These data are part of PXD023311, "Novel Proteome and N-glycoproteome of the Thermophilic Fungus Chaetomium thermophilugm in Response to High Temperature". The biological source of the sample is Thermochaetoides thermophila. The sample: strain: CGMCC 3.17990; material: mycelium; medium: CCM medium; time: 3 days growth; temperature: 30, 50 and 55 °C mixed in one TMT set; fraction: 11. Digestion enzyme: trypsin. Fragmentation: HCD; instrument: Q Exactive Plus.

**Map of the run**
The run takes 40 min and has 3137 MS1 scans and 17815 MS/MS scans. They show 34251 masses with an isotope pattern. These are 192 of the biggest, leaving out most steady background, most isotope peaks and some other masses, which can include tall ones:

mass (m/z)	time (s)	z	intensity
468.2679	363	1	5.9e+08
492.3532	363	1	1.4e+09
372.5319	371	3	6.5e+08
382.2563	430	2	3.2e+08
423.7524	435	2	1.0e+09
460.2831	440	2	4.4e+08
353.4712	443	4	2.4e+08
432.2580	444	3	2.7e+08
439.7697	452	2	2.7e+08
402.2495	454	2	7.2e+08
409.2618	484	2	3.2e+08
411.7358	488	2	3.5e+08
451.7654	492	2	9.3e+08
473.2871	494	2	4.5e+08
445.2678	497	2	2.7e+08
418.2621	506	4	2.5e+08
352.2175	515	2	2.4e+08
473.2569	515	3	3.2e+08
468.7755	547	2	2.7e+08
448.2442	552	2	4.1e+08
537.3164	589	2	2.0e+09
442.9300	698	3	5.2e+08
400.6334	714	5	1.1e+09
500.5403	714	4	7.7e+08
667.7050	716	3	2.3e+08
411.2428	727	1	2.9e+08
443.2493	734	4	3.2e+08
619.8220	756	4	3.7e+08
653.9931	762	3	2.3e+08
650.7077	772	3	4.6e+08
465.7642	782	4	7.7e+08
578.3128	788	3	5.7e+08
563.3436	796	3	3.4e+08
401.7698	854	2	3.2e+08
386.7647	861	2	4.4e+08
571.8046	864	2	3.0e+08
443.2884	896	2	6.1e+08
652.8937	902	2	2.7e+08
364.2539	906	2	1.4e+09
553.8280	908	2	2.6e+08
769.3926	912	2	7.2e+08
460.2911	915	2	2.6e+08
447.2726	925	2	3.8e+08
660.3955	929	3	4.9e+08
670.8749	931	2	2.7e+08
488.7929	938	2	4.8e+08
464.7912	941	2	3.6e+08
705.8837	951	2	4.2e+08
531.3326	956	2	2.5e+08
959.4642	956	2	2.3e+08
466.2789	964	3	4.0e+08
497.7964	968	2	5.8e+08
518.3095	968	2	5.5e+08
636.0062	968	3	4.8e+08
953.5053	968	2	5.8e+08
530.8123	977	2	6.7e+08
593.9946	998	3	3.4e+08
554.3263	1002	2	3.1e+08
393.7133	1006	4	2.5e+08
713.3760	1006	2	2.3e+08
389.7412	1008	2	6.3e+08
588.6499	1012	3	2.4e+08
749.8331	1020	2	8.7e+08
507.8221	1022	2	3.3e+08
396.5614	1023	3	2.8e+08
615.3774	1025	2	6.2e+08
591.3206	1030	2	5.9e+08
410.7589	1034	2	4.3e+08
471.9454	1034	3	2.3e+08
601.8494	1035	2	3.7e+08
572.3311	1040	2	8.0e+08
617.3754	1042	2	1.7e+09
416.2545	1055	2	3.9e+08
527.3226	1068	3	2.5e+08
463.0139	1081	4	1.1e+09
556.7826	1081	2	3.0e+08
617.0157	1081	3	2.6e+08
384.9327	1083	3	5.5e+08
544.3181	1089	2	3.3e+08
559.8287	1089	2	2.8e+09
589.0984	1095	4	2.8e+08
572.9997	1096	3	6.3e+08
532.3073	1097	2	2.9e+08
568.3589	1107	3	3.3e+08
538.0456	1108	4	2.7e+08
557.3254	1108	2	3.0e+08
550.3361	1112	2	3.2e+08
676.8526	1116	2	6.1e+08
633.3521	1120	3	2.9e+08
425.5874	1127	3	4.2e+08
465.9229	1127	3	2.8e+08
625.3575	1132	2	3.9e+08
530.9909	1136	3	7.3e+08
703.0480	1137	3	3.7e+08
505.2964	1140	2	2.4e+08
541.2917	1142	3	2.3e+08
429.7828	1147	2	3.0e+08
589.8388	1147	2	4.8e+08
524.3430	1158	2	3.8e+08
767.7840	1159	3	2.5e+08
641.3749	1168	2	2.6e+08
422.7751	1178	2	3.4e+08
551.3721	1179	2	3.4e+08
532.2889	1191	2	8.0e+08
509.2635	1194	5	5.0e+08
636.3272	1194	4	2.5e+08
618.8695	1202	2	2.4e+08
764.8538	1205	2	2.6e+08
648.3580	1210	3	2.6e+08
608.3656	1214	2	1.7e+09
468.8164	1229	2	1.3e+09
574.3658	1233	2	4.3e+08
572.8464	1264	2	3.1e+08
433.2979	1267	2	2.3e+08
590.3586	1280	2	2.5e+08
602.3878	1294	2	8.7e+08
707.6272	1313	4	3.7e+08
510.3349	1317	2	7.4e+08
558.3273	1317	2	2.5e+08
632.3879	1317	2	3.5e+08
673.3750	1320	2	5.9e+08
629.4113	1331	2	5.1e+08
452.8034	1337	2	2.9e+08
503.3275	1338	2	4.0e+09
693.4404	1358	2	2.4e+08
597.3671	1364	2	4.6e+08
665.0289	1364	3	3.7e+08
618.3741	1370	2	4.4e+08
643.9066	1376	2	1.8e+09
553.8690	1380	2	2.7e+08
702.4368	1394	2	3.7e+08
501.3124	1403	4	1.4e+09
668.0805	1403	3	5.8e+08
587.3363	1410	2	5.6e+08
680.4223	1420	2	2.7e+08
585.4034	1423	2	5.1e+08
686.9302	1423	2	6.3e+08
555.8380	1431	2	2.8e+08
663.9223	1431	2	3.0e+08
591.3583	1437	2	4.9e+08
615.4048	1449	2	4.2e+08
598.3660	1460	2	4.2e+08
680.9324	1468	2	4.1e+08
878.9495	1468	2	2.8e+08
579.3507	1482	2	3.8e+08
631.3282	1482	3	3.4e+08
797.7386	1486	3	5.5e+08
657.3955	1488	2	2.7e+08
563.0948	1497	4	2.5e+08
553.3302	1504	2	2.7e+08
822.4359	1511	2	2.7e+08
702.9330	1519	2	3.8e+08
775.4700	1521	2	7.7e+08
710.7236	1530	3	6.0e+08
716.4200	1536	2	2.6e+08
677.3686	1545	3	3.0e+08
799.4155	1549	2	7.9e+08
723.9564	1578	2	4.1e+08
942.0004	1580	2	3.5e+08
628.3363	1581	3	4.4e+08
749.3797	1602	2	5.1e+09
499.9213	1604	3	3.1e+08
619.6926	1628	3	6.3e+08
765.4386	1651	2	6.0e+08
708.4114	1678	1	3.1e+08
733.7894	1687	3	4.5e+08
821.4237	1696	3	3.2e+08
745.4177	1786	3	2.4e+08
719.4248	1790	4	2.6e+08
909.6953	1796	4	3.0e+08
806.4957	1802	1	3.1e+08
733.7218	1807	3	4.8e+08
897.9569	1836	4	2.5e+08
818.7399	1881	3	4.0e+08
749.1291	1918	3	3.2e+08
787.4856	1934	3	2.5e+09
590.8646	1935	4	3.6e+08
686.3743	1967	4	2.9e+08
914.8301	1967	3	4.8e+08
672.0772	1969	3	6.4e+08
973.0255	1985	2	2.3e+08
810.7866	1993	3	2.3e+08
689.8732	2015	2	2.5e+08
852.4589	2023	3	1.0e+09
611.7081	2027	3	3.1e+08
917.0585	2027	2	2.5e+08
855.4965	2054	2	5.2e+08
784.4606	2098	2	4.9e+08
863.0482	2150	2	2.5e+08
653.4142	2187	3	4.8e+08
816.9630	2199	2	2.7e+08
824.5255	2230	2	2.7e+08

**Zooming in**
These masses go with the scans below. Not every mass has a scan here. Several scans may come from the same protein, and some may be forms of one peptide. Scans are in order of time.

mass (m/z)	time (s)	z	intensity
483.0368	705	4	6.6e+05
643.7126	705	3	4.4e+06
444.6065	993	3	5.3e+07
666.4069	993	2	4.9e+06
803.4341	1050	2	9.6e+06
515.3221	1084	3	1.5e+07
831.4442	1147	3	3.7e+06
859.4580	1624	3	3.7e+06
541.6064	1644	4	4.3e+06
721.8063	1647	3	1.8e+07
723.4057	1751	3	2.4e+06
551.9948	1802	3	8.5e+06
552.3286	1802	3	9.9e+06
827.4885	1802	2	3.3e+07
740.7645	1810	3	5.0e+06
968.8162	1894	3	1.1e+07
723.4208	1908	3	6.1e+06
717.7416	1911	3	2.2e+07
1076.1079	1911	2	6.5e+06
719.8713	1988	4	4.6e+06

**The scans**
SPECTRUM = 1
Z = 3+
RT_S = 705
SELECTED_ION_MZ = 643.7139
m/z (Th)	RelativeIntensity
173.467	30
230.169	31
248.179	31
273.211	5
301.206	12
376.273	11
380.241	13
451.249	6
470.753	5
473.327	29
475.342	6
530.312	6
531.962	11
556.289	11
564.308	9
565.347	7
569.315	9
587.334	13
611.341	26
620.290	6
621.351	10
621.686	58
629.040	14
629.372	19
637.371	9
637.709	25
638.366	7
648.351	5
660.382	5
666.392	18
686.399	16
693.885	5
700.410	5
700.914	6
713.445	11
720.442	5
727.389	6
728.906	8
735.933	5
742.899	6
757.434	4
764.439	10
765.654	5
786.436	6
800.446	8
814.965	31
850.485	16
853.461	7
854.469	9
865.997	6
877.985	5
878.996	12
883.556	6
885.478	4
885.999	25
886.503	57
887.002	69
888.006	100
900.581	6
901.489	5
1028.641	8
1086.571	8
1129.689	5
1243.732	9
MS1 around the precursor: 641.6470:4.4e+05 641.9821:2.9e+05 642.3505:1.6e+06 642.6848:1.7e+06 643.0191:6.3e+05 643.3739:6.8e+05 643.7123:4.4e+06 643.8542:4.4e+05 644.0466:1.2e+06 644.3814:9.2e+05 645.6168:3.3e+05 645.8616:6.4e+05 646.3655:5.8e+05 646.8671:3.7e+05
Matches:
1. [TMT6plex]-ATGAGVNTGAGITRPK[TMT6plex] (very high)
Fragment matches:
* 376.273 = y(1) +K[TMT6plex]
* 473.327 = y(2) +P
* 900.581 = y(6)
* 1028.641 = y(8) +GA
* 1129.689 = y(9) +T
* 565.347 = y(9) 2+
* 1243.732 = y(10) +N
* 700.410 = y(12) 2+ +GV
* 735.933 = y(13) 2+ +A
* 764.439 = y(14) 2+ +G
* 814.965 = y(15) 2+ +T
* 301.206 = b(1) +[TMT6plex]-A
* 530.312 = b(4) +TGA
* 587.334 = b(5) +G
* 686.399 = b(6) +V
* 800.446 = b(7) +N
* 901.489 = b(8) +T
* 1086.571 = b(11) +GAG
* 728.906 = b(14) 2+ +ITR
* 713.445 = y(4)-NH3
* 883.556 = y(6)-NH3
* 569.315 = b(5)-H2O
* 273.211 = a(1)
* 637.709 = prec-H2O 3+
* 230.169 = whole tag
* 700.914 = y(12) 2+ iso1

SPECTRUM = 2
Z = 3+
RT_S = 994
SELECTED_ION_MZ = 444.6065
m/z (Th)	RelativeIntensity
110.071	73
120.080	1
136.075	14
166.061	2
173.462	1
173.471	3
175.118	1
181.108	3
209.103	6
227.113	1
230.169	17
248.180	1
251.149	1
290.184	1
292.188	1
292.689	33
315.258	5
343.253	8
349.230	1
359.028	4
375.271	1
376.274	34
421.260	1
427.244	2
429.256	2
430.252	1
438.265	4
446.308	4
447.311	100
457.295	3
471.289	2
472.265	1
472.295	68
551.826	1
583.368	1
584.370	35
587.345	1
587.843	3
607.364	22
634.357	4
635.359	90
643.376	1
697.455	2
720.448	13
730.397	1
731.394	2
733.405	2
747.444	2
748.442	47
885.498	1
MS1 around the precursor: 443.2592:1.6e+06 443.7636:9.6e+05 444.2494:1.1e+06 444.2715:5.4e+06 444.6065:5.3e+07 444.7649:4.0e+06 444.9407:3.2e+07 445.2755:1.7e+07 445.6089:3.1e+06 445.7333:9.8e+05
Matches:
1. [TMT6plex]-IEYIHAK[TMT6plex] (very high)
Fragment matches:
* 376.274 = y(1) +K[TMT6plex]
* 447.311 = y(2) +A
* 584.370 = y(3) +H
* 292.689 = y(3) 2+
* 697.455 = y(4) +I
* 349.230 = y(4) 2+
* 343.253 = b(1) +[TMT6plex]-I
* 472.295 = b(2) +E
* 635.359 = b(3) +Y
* 748.442 = b(4) +I
* 885.498 = b(5) +H
* 315.258 = a(1)
* 607.364 = a(3)
* 720.448 = a(4)
* 181.108 = int(HA-CO)
* 209.103 = int(HA)
* 251.149 = int(IH)
* 110.071 = imm. H
* 136.075 = imm. Y
* 230.169 = whole tag

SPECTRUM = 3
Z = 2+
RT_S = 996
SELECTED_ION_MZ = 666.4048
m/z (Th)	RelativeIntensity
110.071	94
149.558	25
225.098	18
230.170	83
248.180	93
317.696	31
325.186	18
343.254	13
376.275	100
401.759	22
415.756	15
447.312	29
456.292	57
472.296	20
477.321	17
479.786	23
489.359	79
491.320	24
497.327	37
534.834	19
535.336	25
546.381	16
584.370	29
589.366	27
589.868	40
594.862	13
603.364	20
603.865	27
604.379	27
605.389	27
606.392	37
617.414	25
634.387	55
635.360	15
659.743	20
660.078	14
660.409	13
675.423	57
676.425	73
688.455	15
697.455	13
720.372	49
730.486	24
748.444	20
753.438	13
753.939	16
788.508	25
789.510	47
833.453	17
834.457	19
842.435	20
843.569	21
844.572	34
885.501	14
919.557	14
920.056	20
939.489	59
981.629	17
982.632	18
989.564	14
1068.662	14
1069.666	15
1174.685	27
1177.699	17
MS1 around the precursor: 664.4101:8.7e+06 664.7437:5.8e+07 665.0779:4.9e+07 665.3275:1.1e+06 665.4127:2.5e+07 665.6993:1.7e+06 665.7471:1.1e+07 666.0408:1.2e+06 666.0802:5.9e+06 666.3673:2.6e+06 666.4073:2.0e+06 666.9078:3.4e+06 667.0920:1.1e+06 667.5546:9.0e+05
Same neutral mass as scan 2, in a different charge state and at about the same time. Shared peaks include scan 2's b(2), b(3), b(4), b(5), y(1), y(2), y(3) and y(4).
Matches:
1. [TMT6plex]-IEYIHAK[TMT6plex] (very high)
Fragment matches:
* 376.275 = y(1) +K[TMT6plex]
* 447.312 = y(2) +A
* 584.370 = y(3) +H
* 697.455 = y(4) +I
* 989.564 = y(6) +EY
* 343.254 = b(1) +[TMT6plex]-I
* 472.296 = b(2) +E
* 635.360 = b(3) +Y
* 748.444 = b(4) +I
* 885.501 = b(5) +H
* 110.071 = imm. H
* 230.170 = whole tag
Further peaks fit a co-eluting peptide: [TMT6plex]-GPLHPVQVPPSSDPIAR, charge 3, m/z 666.04; its peaks: y(4) 456.292, b(3) 497.327, b(4) 634.387, y(8) 842.435, y(9) 939.489

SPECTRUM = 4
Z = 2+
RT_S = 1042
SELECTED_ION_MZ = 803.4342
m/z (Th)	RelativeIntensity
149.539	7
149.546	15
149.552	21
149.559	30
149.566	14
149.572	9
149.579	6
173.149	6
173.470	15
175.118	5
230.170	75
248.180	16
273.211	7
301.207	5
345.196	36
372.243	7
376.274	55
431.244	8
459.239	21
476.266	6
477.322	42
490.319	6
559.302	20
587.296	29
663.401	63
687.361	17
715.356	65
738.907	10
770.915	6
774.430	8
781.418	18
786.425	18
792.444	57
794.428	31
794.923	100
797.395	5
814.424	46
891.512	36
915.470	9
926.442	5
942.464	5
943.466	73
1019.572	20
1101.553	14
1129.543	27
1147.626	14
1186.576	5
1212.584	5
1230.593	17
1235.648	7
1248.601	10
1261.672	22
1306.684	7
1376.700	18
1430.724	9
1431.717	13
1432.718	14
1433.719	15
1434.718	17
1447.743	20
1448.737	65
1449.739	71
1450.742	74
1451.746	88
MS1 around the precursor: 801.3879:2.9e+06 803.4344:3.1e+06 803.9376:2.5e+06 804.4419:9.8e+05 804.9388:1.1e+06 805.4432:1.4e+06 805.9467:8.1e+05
Matches:
1. [TMT6plex]-DNQQVEWTK[TMT6plex] (very high)
Fragment matches:
* 376.274 = y(1) +K[TMT6plex]
* 477.322 = y(2) +T
* 663.401 = y(3) +W
* 792.444 = y(4) +E
* 891.512 = y(5) +V
* 1019.572 = y(6) +Q
* 1147.626 = y(7) +Q
* 1261.672 = y(8) +N
* 345.196 = b(1) +[TMT6plex]-D
* 459.239 = b(2) +N
* 587.296 = b(3) +Q
* 715.356 = b(4) +Q
* 814.424 = b(5) +V
* 943.466 = b(6) +E
* 1129.543 = b(7) +W
* 1230.593 = b(8) +T
* 774.430 = y(4)-H2O
* 797.395 = b(5)-NH3
* 926.442 = b(6)-NH3
* 1212.584 = b(8)-H2O
* 431.244 = a(2)
* 559.302 = a(3)
* 687.361 = a(4)
* 786.425 = a(5)
* 915.470 = a(6)
* 1101.553 = a(7)
* 794.428 = prec-H2O 2+
* 794.923 = prec-NH3 2+
* 230.170 = whole tag

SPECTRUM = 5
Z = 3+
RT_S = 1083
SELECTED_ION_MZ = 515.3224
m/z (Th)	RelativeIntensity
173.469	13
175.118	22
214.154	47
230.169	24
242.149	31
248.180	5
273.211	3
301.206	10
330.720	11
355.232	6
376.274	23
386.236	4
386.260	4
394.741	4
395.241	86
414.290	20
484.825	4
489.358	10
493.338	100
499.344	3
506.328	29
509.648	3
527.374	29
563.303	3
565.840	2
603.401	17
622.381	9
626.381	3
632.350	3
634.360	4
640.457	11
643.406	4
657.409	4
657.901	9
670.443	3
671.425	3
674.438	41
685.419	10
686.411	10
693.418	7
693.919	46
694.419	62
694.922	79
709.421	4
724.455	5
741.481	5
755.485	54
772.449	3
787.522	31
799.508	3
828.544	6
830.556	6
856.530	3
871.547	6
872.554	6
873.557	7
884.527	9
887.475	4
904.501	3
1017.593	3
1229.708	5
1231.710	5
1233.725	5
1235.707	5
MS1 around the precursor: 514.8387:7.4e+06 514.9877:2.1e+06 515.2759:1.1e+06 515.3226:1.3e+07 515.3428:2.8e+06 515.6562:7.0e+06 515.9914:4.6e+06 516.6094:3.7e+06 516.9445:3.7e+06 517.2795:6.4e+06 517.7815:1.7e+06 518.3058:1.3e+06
Matches:
1. [TMT6plex]-ALLLDEQK[TMT6plex]R (very high)
Fragment matches:
* 175.118 = y(1) +R
* 330.720 = y(3) 2+ +QK[TMT6plex]
* 395.241 = y(4) 2+ +E
* 904.501 = y(5) +D
* 1017.593 = y(6) +L
* 565.840 = y(7) 2+ +L
* 622.381 = y(8) 2+ +L
* 301.206 = b(1) +[TMT6plex]-A
* 414.290 = b(2) +L
* 527.374 = b(3) +L
* 640.457 = b(4) +L
* 755.485 = b(5) +D
* 884.527 = b(6) +E
* 685.419 = b(8) 2+ +QK[TMT6plex]
* 643.406 = y(3)-NH3
* 772.449 = y(4)-NH3
* 386.236 = y(4)-H2O 2+
* 887.475 = y(5)-NH3
* 273.211 = a(1)
* 856.530 = a(6)
* 509.648 = prec-NH3 3+
* 230.169 = whole tag

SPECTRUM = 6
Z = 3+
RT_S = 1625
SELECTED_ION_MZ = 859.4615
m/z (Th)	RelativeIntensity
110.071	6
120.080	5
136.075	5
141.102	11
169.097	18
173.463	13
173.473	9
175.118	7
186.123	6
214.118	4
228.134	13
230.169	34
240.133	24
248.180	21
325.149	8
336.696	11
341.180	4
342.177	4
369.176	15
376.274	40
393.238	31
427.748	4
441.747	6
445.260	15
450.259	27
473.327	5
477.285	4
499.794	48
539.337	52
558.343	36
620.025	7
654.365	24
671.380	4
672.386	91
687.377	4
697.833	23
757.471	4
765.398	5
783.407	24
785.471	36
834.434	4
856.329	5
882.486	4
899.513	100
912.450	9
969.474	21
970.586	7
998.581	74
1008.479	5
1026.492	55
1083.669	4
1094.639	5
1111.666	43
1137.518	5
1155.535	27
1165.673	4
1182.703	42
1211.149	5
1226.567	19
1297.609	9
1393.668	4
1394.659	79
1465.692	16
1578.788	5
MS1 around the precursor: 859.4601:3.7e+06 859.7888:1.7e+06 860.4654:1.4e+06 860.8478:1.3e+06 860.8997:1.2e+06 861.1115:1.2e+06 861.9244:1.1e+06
Matches:
1. [TMT6plex]-SAGINLNVIAPAAEGGEEDYK[TMT6plex] (high)
Fragment matches:
* 376.274 = y(1) +K[TMT6plex]
* 539.337 = y(2) +Y
* 654.365 = y(3) +D
* 783.407 = y(4) +E
* 912.450 = y(5) +E
* 969.474 = y(6) +G
* 1026.492 = y(7) +G
* 1155.535 = y(8) +E
* 1226.567 = y(9) +A
* 1297.609 = y(10) +A
* 1394.659 = y(11) +P
* 697.833 = y(11) 2+
* 1465.692 = y(12) +A
* 1578.788 = y(13) +I
* 445.260 = b(3) +[TMT6plex]-SAG
* 558.343 = b(4) +I
* 672.386 = b(5) +N
* 785.471 = b(6) +L
* 899.513 = b(7) +N
* 998.581 = b(8) +V
* 1111.666 = b(9) +I
* 1182.703 = b(10) +A
* 765.398 = y(4)-H2O
* 1008.479 = y(7)-H2O
* 1137.518 = y(8)-H2O
* 882.486 = b(7)-NH3
* 1094.639 = b(9)-NH3
* 1165.673 = b(10)-NH3
* 757.471 = a(6)
* 970.586 = a(8)
* 1083.669 = a(9)
* 141.102 = int(AP-CO)
* 169.097 = int(AP)
* 186.123 = int(NV-CO)
* 214.118 = int(NV)
* 228.134 = int(IN)
* 240.133 = int(APA)
* 342.177 = int(NLN)
* 369.176 = int(PAAE)
* 136.075 = imm. Y
* 230.169 = whole tag

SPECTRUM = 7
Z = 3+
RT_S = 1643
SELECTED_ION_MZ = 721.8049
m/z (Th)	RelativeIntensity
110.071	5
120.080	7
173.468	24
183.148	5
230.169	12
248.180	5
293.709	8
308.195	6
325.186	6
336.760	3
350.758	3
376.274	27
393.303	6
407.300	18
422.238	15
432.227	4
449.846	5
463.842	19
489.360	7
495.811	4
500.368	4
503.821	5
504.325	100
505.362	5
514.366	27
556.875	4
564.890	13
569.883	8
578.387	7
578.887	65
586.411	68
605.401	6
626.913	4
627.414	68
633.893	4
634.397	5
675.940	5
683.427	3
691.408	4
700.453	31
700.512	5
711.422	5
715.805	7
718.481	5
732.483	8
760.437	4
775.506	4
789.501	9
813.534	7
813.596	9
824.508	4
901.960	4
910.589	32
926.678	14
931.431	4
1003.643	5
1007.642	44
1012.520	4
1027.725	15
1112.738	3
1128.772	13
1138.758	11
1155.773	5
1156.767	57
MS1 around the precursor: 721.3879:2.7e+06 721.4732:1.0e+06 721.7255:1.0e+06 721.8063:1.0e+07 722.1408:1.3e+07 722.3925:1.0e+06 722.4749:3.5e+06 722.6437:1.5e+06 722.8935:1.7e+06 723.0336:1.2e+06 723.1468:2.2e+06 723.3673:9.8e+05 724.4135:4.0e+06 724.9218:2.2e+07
Matches:
1. [TMT6plex]-K[TMT6plex]ILLTEPPLNPLK[TMT6plex] (very high)
Fragment matches:
* 376.274 = y(1) +K[TMT6plex]
* 489.360 = y(2) +L
* 586.411 = y(3) +P
* 293.709 = y(3) 2+
* 700.453 = y(4) +N
* 813.534 = y(5) +L
* 910.589 = y(6) +P
* 1007.642 = y(7) +P
* 504.325 = y(7) 2+
* 700.512 = b(2) +[TMT6plex]-K[TMT6plex]I
* 350.758 = b(2) 2+
* 813.596 = b(3) +L
* 407.300 = b(3) 2+
* 926.678 = b(4) +L
* 463.842 = b(4) 2+
* 1027.725 = b(5) +T
* 514.366 = b(5) 2+
* 1156.767 = b(6) +E
* 578.887 = b(6) 2+
* 627.414 = b(7) 2+ +P
* 675.940 = b(8) 2+ +P
* 732.483 = b(9) 2+ +L
* 789.501 = b(10) 2+ +N
* 683.427 = y(4)-NH3
* 495.811 = y(7)-NH3 2+
* 505.362 = b(5)-H2O 2+
* 1138.758 = b(6)-H2O
* 569.883 = b(6)-H2O 2+
* 1128.772 = a(6)
* 715.805 = prec-H2O 3+
* 308.195 = int(PPL)
* 325.186 = int(PLN)
* 422.238 = int(PPLN)
* 230.169 = whole tag

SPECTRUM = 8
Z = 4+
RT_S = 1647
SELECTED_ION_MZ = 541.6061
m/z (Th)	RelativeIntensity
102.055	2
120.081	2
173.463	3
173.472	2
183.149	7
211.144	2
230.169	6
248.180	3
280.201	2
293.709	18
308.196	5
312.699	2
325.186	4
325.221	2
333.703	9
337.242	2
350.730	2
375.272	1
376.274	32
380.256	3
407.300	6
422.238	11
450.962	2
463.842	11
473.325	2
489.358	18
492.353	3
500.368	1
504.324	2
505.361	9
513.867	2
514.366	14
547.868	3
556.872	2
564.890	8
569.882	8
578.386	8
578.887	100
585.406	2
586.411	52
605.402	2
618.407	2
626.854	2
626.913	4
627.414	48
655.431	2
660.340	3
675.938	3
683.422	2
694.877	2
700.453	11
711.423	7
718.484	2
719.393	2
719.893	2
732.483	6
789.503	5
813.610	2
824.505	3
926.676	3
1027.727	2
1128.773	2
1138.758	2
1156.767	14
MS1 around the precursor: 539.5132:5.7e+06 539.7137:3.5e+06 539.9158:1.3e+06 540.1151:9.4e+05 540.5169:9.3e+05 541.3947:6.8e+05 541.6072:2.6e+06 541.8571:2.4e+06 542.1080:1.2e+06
The same neutral mass as scan 7, in a different charge state and at about the same time. Shared peaks include scan 7's b(9) 2+, b(10) 2+, y(1), y(2), y(3), y(3) 2+, y(4) and y(7) 2+.
Matches:
1. [TMT6plex]-K[TMT6plex]ILLTEPPLNPLK[TMT6plex] (very high)
Fragment matches:
* 376.274 = y(1) +K[TMT6plex]
* 489.358 = y(2) +L
* 586.411 = y(3) +P
* 293.709 = y(3) 2+
* 700.453 = y(4) +N
* 350.730 = y(4) 2+
* 504.324 = y(7) 2+ +PPL
* 407.300 = b(3) 2+ +[TMT6plex]-K[TMT6plex]IL
* 926.676 = b(4) +L
* 463.842 = b(4) 2+
* 1027.727 = b(5) +T
* 514.366 = b(5) 2+
* 1156.767 = b(6) +E
* 578.887 = b(6) 2+
* 627.414 = b(7) 2+ +P
* 675.938 = b(8) 2+ +P
* 732.483 = b(9) 2+ +L
* 789.503 = b(10) 2+ +N
* 683.422 = y(4)-NH3
* 505.361 = b(5)-H2O 2+
* 1138.758 = b(6)-H2O
* 569.882 = b(6)-H2O 2+
* 618.407 = b(7)-H2O 2+
* 1128.773 = a(6)
* 183.149 = int(PL-CO)
* 211.144 = int(PL)
* 308.196 = int(PPL)
* 325.186 = int(PLN)
* 422.238 = int(PPLN)
* 102.055 = imm. E
* 230.169 = whole tag

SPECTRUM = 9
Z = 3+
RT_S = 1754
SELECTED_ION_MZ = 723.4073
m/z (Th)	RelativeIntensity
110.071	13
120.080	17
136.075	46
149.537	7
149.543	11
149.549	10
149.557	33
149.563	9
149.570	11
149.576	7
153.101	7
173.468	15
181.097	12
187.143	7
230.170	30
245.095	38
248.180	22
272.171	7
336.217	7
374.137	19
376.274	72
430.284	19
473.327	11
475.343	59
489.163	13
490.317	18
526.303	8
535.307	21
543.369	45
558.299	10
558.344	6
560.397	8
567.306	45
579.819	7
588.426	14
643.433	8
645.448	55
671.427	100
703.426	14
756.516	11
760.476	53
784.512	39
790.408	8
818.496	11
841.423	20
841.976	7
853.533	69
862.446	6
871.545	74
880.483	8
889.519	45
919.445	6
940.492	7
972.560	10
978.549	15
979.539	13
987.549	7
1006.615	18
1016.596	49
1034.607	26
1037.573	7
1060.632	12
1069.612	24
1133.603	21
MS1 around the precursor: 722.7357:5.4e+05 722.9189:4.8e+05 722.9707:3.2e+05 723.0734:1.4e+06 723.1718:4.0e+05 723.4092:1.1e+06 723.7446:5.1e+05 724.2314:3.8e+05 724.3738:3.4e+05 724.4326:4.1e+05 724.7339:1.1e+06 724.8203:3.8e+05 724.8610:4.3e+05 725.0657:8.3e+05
Matches:
1. [TMT6plex]-SLLQISYPM[Oxidation]EN[Deamidated]GIVK[TMT6plex] via the M+1 peak (high)
Fragment matches:
* 376.274 = y(1) +K[TMT6plex]
* 475.343 = y(2) +V
* 588.426 = y(3) +I
* 645.448 = y(4) +G
* 760.476 = y(5) +N[Deamidated]
* 889.519 = y(6) +E
* 1133.603 = y(8) +PM[Oxidation]
* 567.306 = y(8) 2+
* 430.284 = b(2) +[TMT6plex]-SL
* 543.369 = b(3) +L
* 671.427 = b(4) +Q
* 784.512 = b(5) +I
* 871.545 = b(6) +S
* 1034.607 = b(7) +Y
* 972.560 = y(7)-CH4SO
* 1069.612 = y(8)-CH4SO
* 535.307 = y(8)-CH4SO 2+
* 558.299 = y(8)-H2O 2+
* 853.533 = b(6)-H2O
* 1016.596 = b(7)-H2O
* 643.433 = a(4)
* 756.516 = a(5)
* 1006.615 = a(7)
* 245.095 = int(PM[Oxidation])
* 374.137 = int(PM[Oxidation]E)
* 489.163 = int(PM[Oxidation]EN[Deamidated])
* 136.075 = imm. Y
* 230.170 = whole tag

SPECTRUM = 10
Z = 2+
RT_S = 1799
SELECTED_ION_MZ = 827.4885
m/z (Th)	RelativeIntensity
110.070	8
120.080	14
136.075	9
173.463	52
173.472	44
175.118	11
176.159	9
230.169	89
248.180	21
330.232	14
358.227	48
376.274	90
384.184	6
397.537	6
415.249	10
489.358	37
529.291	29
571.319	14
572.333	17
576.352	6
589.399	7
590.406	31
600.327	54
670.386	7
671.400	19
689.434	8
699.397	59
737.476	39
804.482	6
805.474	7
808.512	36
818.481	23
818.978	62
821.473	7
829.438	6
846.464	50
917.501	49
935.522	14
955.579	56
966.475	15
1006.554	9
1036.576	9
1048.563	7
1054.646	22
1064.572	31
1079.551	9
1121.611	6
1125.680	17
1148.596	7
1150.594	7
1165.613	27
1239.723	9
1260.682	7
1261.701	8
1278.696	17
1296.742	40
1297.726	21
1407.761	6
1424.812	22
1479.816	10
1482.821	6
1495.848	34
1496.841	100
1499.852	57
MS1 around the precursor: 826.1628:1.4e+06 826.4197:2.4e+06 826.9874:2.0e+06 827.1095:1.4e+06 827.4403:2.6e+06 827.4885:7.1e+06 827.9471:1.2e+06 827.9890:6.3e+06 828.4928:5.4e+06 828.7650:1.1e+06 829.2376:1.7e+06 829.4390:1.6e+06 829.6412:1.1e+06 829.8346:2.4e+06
Matches:
1. [TMT6plex]-QGNAVFAFTLK[TMT6plex] (very high)
Fragment matches:
* 376.274 = y(1) +K[TMT6plex]
* 489.358 = y(2) +L
* 590.406 = y(3) +T
* 737.476 = y(4) +F
* 808.512 = y(5) +A
* 955.579 = y(6) +F
* 1054.646 = y(7) +V
* 1125.680 = y(8) +A
* 1239.723 = y(9) +N
* 1296.742 = y(10) +G
* 358.227 = b(1) +[TMT6plex]-Q
* 415.249 = b(2) +G
* 529.291 = b(3) +N
* 600.327 = b(4) +A
* 699.397 = b(5) +V
* 846.464 = b(6) +F
* 917.501 = b(7) +A
* 1064.572 = b(8) +F
* 1165.613 = b(9) +T
* 1278.696 = b(10) +L
* 829.438 = b(6)-NH3
* 1148.596 = b(9)-NH3
* 1260.682 = b(10)-H2O
* 330.232 = a(1)
* 572.333 = a(4)
* 671.400 = a(5)
* 1036.576 = a(8)
* 818.481 = prec-H2O 2+
* 818.978 = prec-NH3 2+
* 120.080 = imm. F
* 230.169 = whole tag

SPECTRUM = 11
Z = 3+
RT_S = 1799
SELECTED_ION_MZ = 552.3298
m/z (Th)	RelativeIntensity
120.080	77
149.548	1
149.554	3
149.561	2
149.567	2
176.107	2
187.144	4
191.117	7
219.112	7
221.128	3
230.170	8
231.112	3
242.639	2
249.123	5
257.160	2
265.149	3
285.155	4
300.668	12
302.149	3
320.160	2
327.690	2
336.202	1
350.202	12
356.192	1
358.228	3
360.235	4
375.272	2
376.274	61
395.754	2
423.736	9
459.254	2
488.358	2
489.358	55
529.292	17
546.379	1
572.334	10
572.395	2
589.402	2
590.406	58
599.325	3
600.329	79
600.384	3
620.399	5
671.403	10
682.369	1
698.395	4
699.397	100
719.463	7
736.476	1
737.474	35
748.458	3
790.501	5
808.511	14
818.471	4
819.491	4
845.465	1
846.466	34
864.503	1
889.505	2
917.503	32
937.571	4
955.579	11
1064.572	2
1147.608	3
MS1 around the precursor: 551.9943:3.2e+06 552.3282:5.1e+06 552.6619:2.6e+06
Matches:
1. [TMT6plex]-QGNAVFAFTLK[TMT6plex] via the M+1 peak (very high)
Fragment matches:
* 376.274 = y(1) +K[TMT6plex]
* 489.358 = y(2) +L
* 590.406 = y(3) +T
* 737.474 = y(4) +F
* 808.511 = y(5) +A
* 955.579 = y(6) +F
* 358.228 = b(1) +[TMT6plex]-Q
* 529.292 = b(3) +GN
* 600.329 = b(4) +A
* 699.397 = b(5) +V
* 846.466 = b(6) +F
* 917.503 = b(7) +A
* 1064.572 = b(8) +F
* 572.395 = y(3)-H2O
* 719.463 = y(4)-H2O
* 360.235 = y(4)-H2O 2+
* 790.501 = y(5)-H2O
* 395.754 = y(5)-H2O 2+
* 937.571 = y(6)-H2O
* 682.369 = b(5)-NH3
* 1147.608 = b(9)-H2O
* 572.334 = a(4)
* 671.403 = a(5)
* 818.471 = a(6)
* 889.505 = a(7)
* 191.117 = int(FA-CO)
* 219.112 = int(FA)
* 221.128 = int(FT-CO)
* 231.112 = int(FT-H2O)
* 249.123 = int(FT)
* 285.155 = int(NAV)
* 302.149 = int(AFT-H2O)
* 320.160 = int(AFT)
* 120.080 = imm. F
* 230.170 = whole tag

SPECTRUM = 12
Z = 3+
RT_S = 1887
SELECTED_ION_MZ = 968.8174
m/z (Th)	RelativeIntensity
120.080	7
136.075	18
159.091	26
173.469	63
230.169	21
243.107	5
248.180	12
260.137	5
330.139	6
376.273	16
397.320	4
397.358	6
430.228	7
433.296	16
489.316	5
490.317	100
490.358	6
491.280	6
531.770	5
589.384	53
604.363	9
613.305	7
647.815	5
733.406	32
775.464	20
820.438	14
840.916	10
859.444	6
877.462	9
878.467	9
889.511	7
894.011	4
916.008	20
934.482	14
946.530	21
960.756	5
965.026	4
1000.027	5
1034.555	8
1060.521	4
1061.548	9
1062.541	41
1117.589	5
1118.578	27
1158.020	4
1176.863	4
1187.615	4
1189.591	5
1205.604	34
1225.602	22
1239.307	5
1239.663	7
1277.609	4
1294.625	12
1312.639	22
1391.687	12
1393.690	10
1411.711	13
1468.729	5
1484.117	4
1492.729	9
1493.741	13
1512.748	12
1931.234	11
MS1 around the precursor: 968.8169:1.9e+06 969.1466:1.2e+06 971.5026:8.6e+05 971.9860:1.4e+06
Matches:
1. [TMT6plex]-FNLESGGQYSVTWSGN[Deamidated]GNWVGGK[TMT6plex] via the M+1 peak (high)
Fragment matches:
* 376.273 = y(1) +K[TMT6plex]
* 433.296 = y(2) +G
* 490.317 = y(3) +G
* 589.384 = y(4) +V
* 775.464 = y(5) +W
* 889.511 = y(6) +N
* 946.530 = y(7) +G
* 1061.548 = y(8) +N[Deamidated]
* 1118.578 = y(9) +G
* 1205.604 = y(10) +S
* 1391.687 = y(11) +W
* 1492.729 = y(12) +T
* 491.280 = b(2) +[TMT6plex]-FN
* 604.363 = b(3) +L
* 733.406 = b(4) +E
* 820.438 = b(5) +S
* 877.462 = b(6) +G
* 934.482 = b(7) +G
* 1062.541 = b(8) +Q
* 1225.602 = b(9) +Y
* 1312.639 = b(10) +S
* 1411.711 = b(11) +V
* 1512.748 = b(12) +T
* 859.444 = b(6)-H2O
* 1294.625 = b(10)-H2O
* 1393.690 = b(11)-H2O
* 243.107 = int(GGQ)
* 330.139 = int(SGGQ)
* 120.080 = imm. F
* 136.075 = imm. Y
* 159.091 = imm. W
* 230.169 = whole tag
* 878.467 = b(6) iso1
* 1493.741 = y(12) iso1

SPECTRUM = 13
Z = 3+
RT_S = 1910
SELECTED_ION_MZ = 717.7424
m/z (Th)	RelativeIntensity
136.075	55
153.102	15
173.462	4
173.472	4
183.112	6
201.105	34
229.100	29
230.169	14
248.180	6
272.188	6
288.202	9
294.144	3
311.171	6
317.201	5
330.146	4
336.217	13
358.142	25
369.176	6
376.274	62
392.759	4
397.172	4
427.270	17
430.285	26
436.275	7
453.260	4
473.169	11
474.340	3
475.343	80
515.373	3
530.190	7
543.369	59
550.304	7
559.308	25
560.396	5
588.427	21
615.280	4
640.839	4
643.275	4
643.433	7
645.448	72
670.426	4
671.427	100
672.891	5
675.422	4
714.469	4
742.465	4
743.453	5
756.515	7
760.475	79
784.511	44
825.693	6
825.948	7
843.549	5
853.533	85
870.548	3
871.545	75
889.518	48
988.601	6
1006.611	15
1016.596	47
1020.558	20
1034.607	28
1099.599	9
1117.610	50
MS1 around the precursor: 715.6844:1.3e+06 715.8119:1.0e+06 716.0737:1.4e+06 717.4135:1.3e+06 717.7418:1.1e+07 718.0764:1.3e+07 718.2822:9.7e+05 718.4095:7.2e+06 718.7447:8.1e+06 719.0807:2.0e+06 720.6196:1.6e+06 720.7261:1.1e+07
Matches:
1. [TMT6plex]-SLLQISYPMEN[Deamidated]GIVK[TMT6plex] (very high)
Fragment matches:
* 376.274 = y(1) +K[TMT6plex]
* 475.343 = y(2) +V
* 588.427 = y(3) +I
* 645.448 = y(4) +G
* 760.475 = y(5) +N[Deamidated]
* 889.518 = y(6) +E
* 1020.558 = y(7) +M
* 1117.610 = y(8) +P
* 559.308 = y(8) 2+
* 640.839 = y(9) 2+ +Y
* 317.201 = b(1) +[TMT6plex]-S
* 430.285 = b(2) +L
* 543.369 = b(3) +L
* 671.427 = b(4) +Q
* 784.511 = b(5) +I
* 871.545 = b(6) +S
* 1034.607 = b(7) +Y
* 743.453 = y(5)-NH3
* 1099.599 = y(8)-H2O
* 550.304 = y(8)-H2O 2+
* 853.533 = b(6)-H2O
* 1016.596 = b(7)-H2O
* 515.373 = a(3)
* 643.433 = a(4)
* 756.515 = a(5)
* 843.549 = a(6)
* 1006.611 = a(7)
* 201.105 = int(PM-CO)
* 229.100 = int(PM)
* 358.142 = int(PME)
* 473.169 = int(PMEN[Deamidated])
* 530.190 = int(PMEN[Deamidated]G)
* 643.275 = int(PMEN[Deamidated]GI)
* 136.075 = imm. Y
* 230.169 = whole tag

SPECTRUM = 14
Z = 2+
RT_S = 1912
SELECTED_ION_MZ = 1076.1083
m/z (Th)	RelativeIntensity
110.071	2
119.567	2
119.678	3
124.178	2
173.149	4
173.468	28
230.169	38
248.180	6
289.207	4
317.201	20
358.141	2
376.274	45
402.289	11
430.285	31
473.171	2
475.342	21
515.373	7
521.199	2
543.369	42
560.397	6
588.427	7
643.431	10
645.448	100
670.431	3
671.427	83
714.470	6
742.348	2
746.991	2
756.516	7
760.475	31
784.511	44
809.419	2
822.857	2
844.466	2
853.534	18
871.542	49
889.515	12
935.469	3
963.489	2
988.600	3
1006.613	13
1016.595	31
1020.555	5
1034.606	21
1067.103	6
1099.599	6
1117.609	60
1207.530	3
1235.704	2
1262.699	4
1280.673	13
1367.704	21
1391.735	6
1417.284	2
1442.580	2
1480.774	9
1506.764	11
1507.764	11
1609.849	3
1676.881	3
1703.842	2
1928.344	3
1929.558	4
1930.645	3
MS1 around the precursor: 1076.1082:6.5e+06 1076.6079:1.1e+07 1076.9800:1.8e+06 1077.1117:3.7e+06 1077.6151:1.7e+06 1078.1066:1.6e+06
The same neutral mass as scan 13, at another charge and at about the same time. Shared peaks include scan 13's y(1), y(2), y(3), y(4), y(5), y(6), y(7) and y(8).
Matches:
1. [TMT6plex]-SLLQISYPMEN[Deamidated]GIVK[TMT6plex] (very high)
Fragment matches:
* 376.274 = y(1) +K[TMT6plex]
* 475.342 = y(2) +V
* 588.427 = y(3) +I
* 645.448 = y(4) +G
* 760.475 = y(5) +N[Deamidated]
* 889.515 = y(6) +E
* 1020.555 = y(7) +M
* 1117.609 = y(8) +P
* 1280.673 = y(9) +Y
* 1367.704 = y(10) +S
* 317.201 = b(1) +[TMT6plex]-S
* 430.285 = b(2) +L
* 543.369 = b(3) +L
* 671.427 = b(4) +Q
* 784.511 = b(5) +I
* 871.542 = b(6) +S
* 1034.606 = b(7) +Y
* 1262.699 = b(9) +PM
* 1391.735 = b(10) +E
* 1506.764 = b(11) +N[Deamidated]
* 1676.881 = b(13) +GI
* 1099.599 = y(8)-H2O
* 853.534 = b(6)-H2O
* 1016.595 = b(7)-H2O
* 289.207 = a(1)
* 402.289 = a(2)
* 515.373 = a(3)
* 643.431 = a(4)
* 756.516 = a(5)
* 1006.613 = a(7)
* 1067.103 = prec-H2O 2+
* 358.141 = int(PME)
* 473.171 = int(PMEN[Deamidated])
* 230.169 = whole tag
* 1507.764 = b(11) iso1

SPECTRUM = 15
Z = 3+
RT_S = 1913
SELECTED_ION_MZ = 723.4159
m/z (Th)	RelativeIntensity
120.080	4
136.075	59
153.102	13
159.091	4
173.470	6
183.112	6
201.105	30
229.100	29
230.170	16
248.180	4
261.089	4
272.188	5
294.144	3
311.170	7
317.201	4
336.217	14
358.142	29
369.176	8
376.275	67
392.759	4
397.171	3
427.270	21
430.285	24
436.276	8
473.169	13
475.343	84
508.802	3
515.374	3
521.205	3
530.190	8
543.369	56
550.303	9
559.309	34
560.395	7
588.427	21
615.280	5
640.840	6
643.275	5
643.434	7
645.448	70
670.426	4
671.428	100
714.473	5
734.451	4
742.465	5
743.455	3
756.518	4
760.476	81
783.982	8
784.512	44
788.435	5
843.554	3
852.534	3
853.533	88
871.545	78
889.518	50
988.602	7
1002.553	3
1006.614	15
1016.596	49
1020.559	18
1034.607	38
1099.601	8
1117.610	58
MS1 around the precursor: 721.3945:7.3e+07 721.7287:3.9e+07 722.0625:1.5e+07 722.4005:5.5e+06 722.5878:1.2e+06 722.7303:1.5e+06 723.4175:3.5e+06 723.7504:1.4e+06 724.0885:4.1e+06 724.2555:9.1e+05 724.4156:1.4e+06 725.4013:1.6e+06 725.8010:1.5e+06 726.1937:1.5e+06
Matches:
1. [TMT6plex]-SLLQISYPM[Oxidation]EN[Deamidated]GIVK[TMT6plex] via the M+1 peak (high)
Fragment matches:
* 376.275 = y(1) +K[TMT6plex]
* 475.343 = y(2) +V
* 588.427 = y(3) +I
* 645.448 = y(4) +G
* 760.476 = y(5) +N[Deamidated]
* 889.518 = y(6) +E
* 317.201 = b(1) +[TMT6plex]-S
* 430.285 = b(2) +L
* 543.369 = b(3) +L
* 671.428 = b(4) +Q
* 784.512 = b(5) +I
* 871.545 = b(6) +S
* 1034.607 = b(7) +Y
* 743.455 = y(5)-NH3
* 853.533 = b(6)-H2O
* 1016.596 = b(7)-H2O
* 515.374 = a(3)
* 643.434 = a(4)
* 756.518 = a(5)
* 843.554 = a(6)
* 1006.614 = a(7)
* 136.075 = imm. Y
* 230.170 = whole tag

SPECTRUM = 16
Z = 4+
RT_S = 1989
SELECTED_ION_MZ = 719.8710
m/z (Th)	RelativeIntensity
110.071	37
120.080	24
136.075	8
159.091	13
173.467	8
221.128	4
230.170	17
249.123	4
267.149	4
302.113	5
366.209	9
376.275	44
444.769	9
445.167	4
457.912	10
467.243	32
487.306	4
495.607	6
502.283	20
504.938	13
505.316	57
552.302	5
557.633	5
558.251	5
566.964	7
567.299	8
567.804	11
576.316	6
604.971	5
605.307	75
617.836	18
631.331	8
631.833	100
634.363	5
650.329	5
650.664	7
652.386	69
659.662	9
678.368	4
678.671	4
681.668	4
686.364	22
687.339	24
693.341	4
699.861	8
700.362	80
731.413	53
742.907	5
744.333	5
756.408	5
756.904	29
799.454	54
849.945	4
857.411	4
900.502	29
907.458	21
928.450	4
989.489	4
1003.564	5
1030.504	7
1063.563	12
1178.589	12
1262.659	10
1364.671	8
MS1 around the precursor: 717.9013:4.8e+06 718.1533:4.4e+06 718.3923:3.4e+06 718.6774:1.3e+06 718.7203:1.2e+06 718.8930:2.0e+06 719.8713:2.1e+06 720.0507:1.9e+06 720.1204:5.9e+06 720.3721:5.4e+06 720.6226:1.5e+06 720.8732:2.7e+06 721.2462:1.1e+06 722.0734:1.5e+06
Matches:
1. [TMT6plex]-K[TMT6plex]WDDMQHLWDYTFFEK[TMT6plex] (very high)
Fragment matches:
* 376.275 = y(1) +K[TMT6plex]
* 505.316 = y(2) +E
* 652.386 = y(3) +F
* 799.454 = y(4) +F
* 900.502 = y(5) +T
* 1063.563 = y(6) +Y
* 1178.589 = y(7) +D
* 1364.671 = y(8) +W
* 444.769 = b(3) 2+ +[TMT6plex]-K[TMT6plex]WD
* 1003.564 = b(4) +D
* 502.283 = b(4) 2+
* 567.804 = b(5) 2+ +M
* 1262.659 = b(6) +Q
* 631.833 = b(6) 2+
* 700.362 = b(7) 2+ +H
* 467.243 = b(7) 3+
* 756.904 = b(8) 2+ +L
* 504.938 = b(8) 3+
* 849.945 = b(9) 2+ +W
* 566.964 = b(9) 3+
* 907.458 = b(10) 2+ +D
* 605.307 = b(10) 3+
* 659.662 = b(11) 3+ +Y
* 693.341 = b(12) 3+ +T
* 487.306 = y(2)-H2O
* 928.450 = y(12)-H2O 2+
* 1030.504 = b(12)-H2O 2+
* 221.128 = int(TF-CO)
* 249.123 = int(TF)
* 302.113 = int(WD)
* 110.071 = imm. H
* 120.080 = imm. F
* 136.075 = imm. Y
* 159.091 = imm. W
* 230.170 = whole tag
* 567.299 = b(9) 3+ iso1

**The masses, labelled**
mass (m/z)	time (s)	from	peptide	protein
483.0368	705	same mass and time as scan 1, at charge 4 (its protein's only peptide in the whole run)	[TMT6plex]-ATGAGVNTGAGITRPK[TMT6plex]	Uncharacterized protein (G0SAG0) (rests on one peptide)
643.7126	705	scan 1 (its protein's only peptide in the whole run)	[TMT6plex]-ATGAGVNTGAGITRPK[TMT6plex]	Uncharacterized protein (G0SAG0) (rests on one peptide)
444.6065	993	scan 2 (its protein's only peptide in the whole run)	[TMT6plex]-IEYIHAK[TMT6plex]	non-specific serine/threonine protein kinase (G0RZX2) (rests on one peptide)
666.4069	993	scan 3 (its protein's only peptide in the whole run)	[TMT6plex]-IEYIHAK[TMT6plex]	non-specific serine/threonine protein kinase (G0RZX2) (rests on one peptide)
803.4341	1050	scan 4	[TMT6plex]-DNQQVEWTK[TMT6plex]	Adenylyl cyclase-associated protein (G0S645)
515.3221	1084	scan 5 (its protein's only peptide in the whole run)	[TMT6plex]-ALLLDEQK[TMT6plex]R	Small ribosomal subunit protein mS35 mitochondrial conserved domain-containing protein (G0S998) (rests on one peptide)
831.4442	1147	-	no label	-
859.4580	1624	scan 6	[TMT6plex]-SAGINLNVIAPAAEGGEEDYK[TMT6plex]	Adenylyl cyclase-associated protein (G0S645)
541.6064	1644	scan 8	[TMT6plex]-K[TMT6plex]ILLTEPPLNPLK[TMT6plex]	Actin-related protein 2 (G0SAD3)
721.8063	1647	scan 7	[TMT6plex]-K[TMT6plex]ILLTEPPLNPLK[TMT6plex]	Actin-related protein 2 (G0SAD3)
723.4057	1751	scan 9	[TMT6plex]-SLLQISYPM[Oxidation]EN[Deamidated]GIVK[TMT6plex] via the M+1 peak	Actin-related protein 2 (G0SAD3)
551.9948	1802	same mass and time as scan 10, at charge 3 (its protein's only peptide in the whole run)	[TMT6plex]-QGNAVFAFTLK[TMT6plex]	Putative lipid transfer protein (G0SDP8) (rests on one peptide)
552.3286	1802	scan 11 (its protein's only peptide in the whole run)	[TMT6plex]-QGNAVFAFTLK[TMT6plex] via the M+1 peak	Putative lipid transfer protein (G0SDP8) (rests on one peptide)
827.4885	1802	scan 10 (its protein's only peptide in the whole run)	[TMT6plex]-QGNAVFAFTLK[TMT6plex]	Putative lipid transfer protein (G0SDP8) (rests on one peptide)
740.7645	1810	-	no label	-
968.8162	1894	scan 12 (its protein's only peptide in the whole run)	[TMT6plex]-FNLESGGQYSVTWSGN[Deamidated]GNWVGGK[TMT6plex] via the M+1 peak	Endo-1,4-beta-xylanase (G0SAF9) (rests on one peptide)
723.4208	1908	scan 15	[TMT6plex]-SLLQISYPM[Oxidation]EN[Deamidated]GIVK[TMT6plex] via the M+1 peak	Actin-related protein 2 (G0SAD3)
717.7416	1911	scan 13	[TMT6plex]-SLLQISYPMEN[Deamidated]GIVK[TMT6plex]	Actin-related protein 2 (G0SAD3)
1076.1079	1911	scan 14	[TMT6plex]-SLLQISYPMEN[Deamidated]GIVK[TMT6plex]	Actin-related protein 2 (G0SAD3)
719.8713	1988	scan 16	[TMT6plex]-K[TMT6plex]WDDMQHLWDYTFFEK[TMT6plex]	Actin-related protein 2 (G0SAD3)

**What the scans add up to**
- Scans 4 and 6: 2 peptides of Adenylyl cyclase-associated protein (CTHT_0034130, G0S645, Chaetomium thermophilum). These scans cover residues 219-227 and 492-512 of its 540 residues.
- Scans 7, 8, 9, 13, 14, 15 and 16: 3 peptides of Actin-related protein 2 (CTHT_0041870, G0SAD3, Chaetomium thermophilum). These scans cover residues 65-95 and 104-116 of its 390 residues.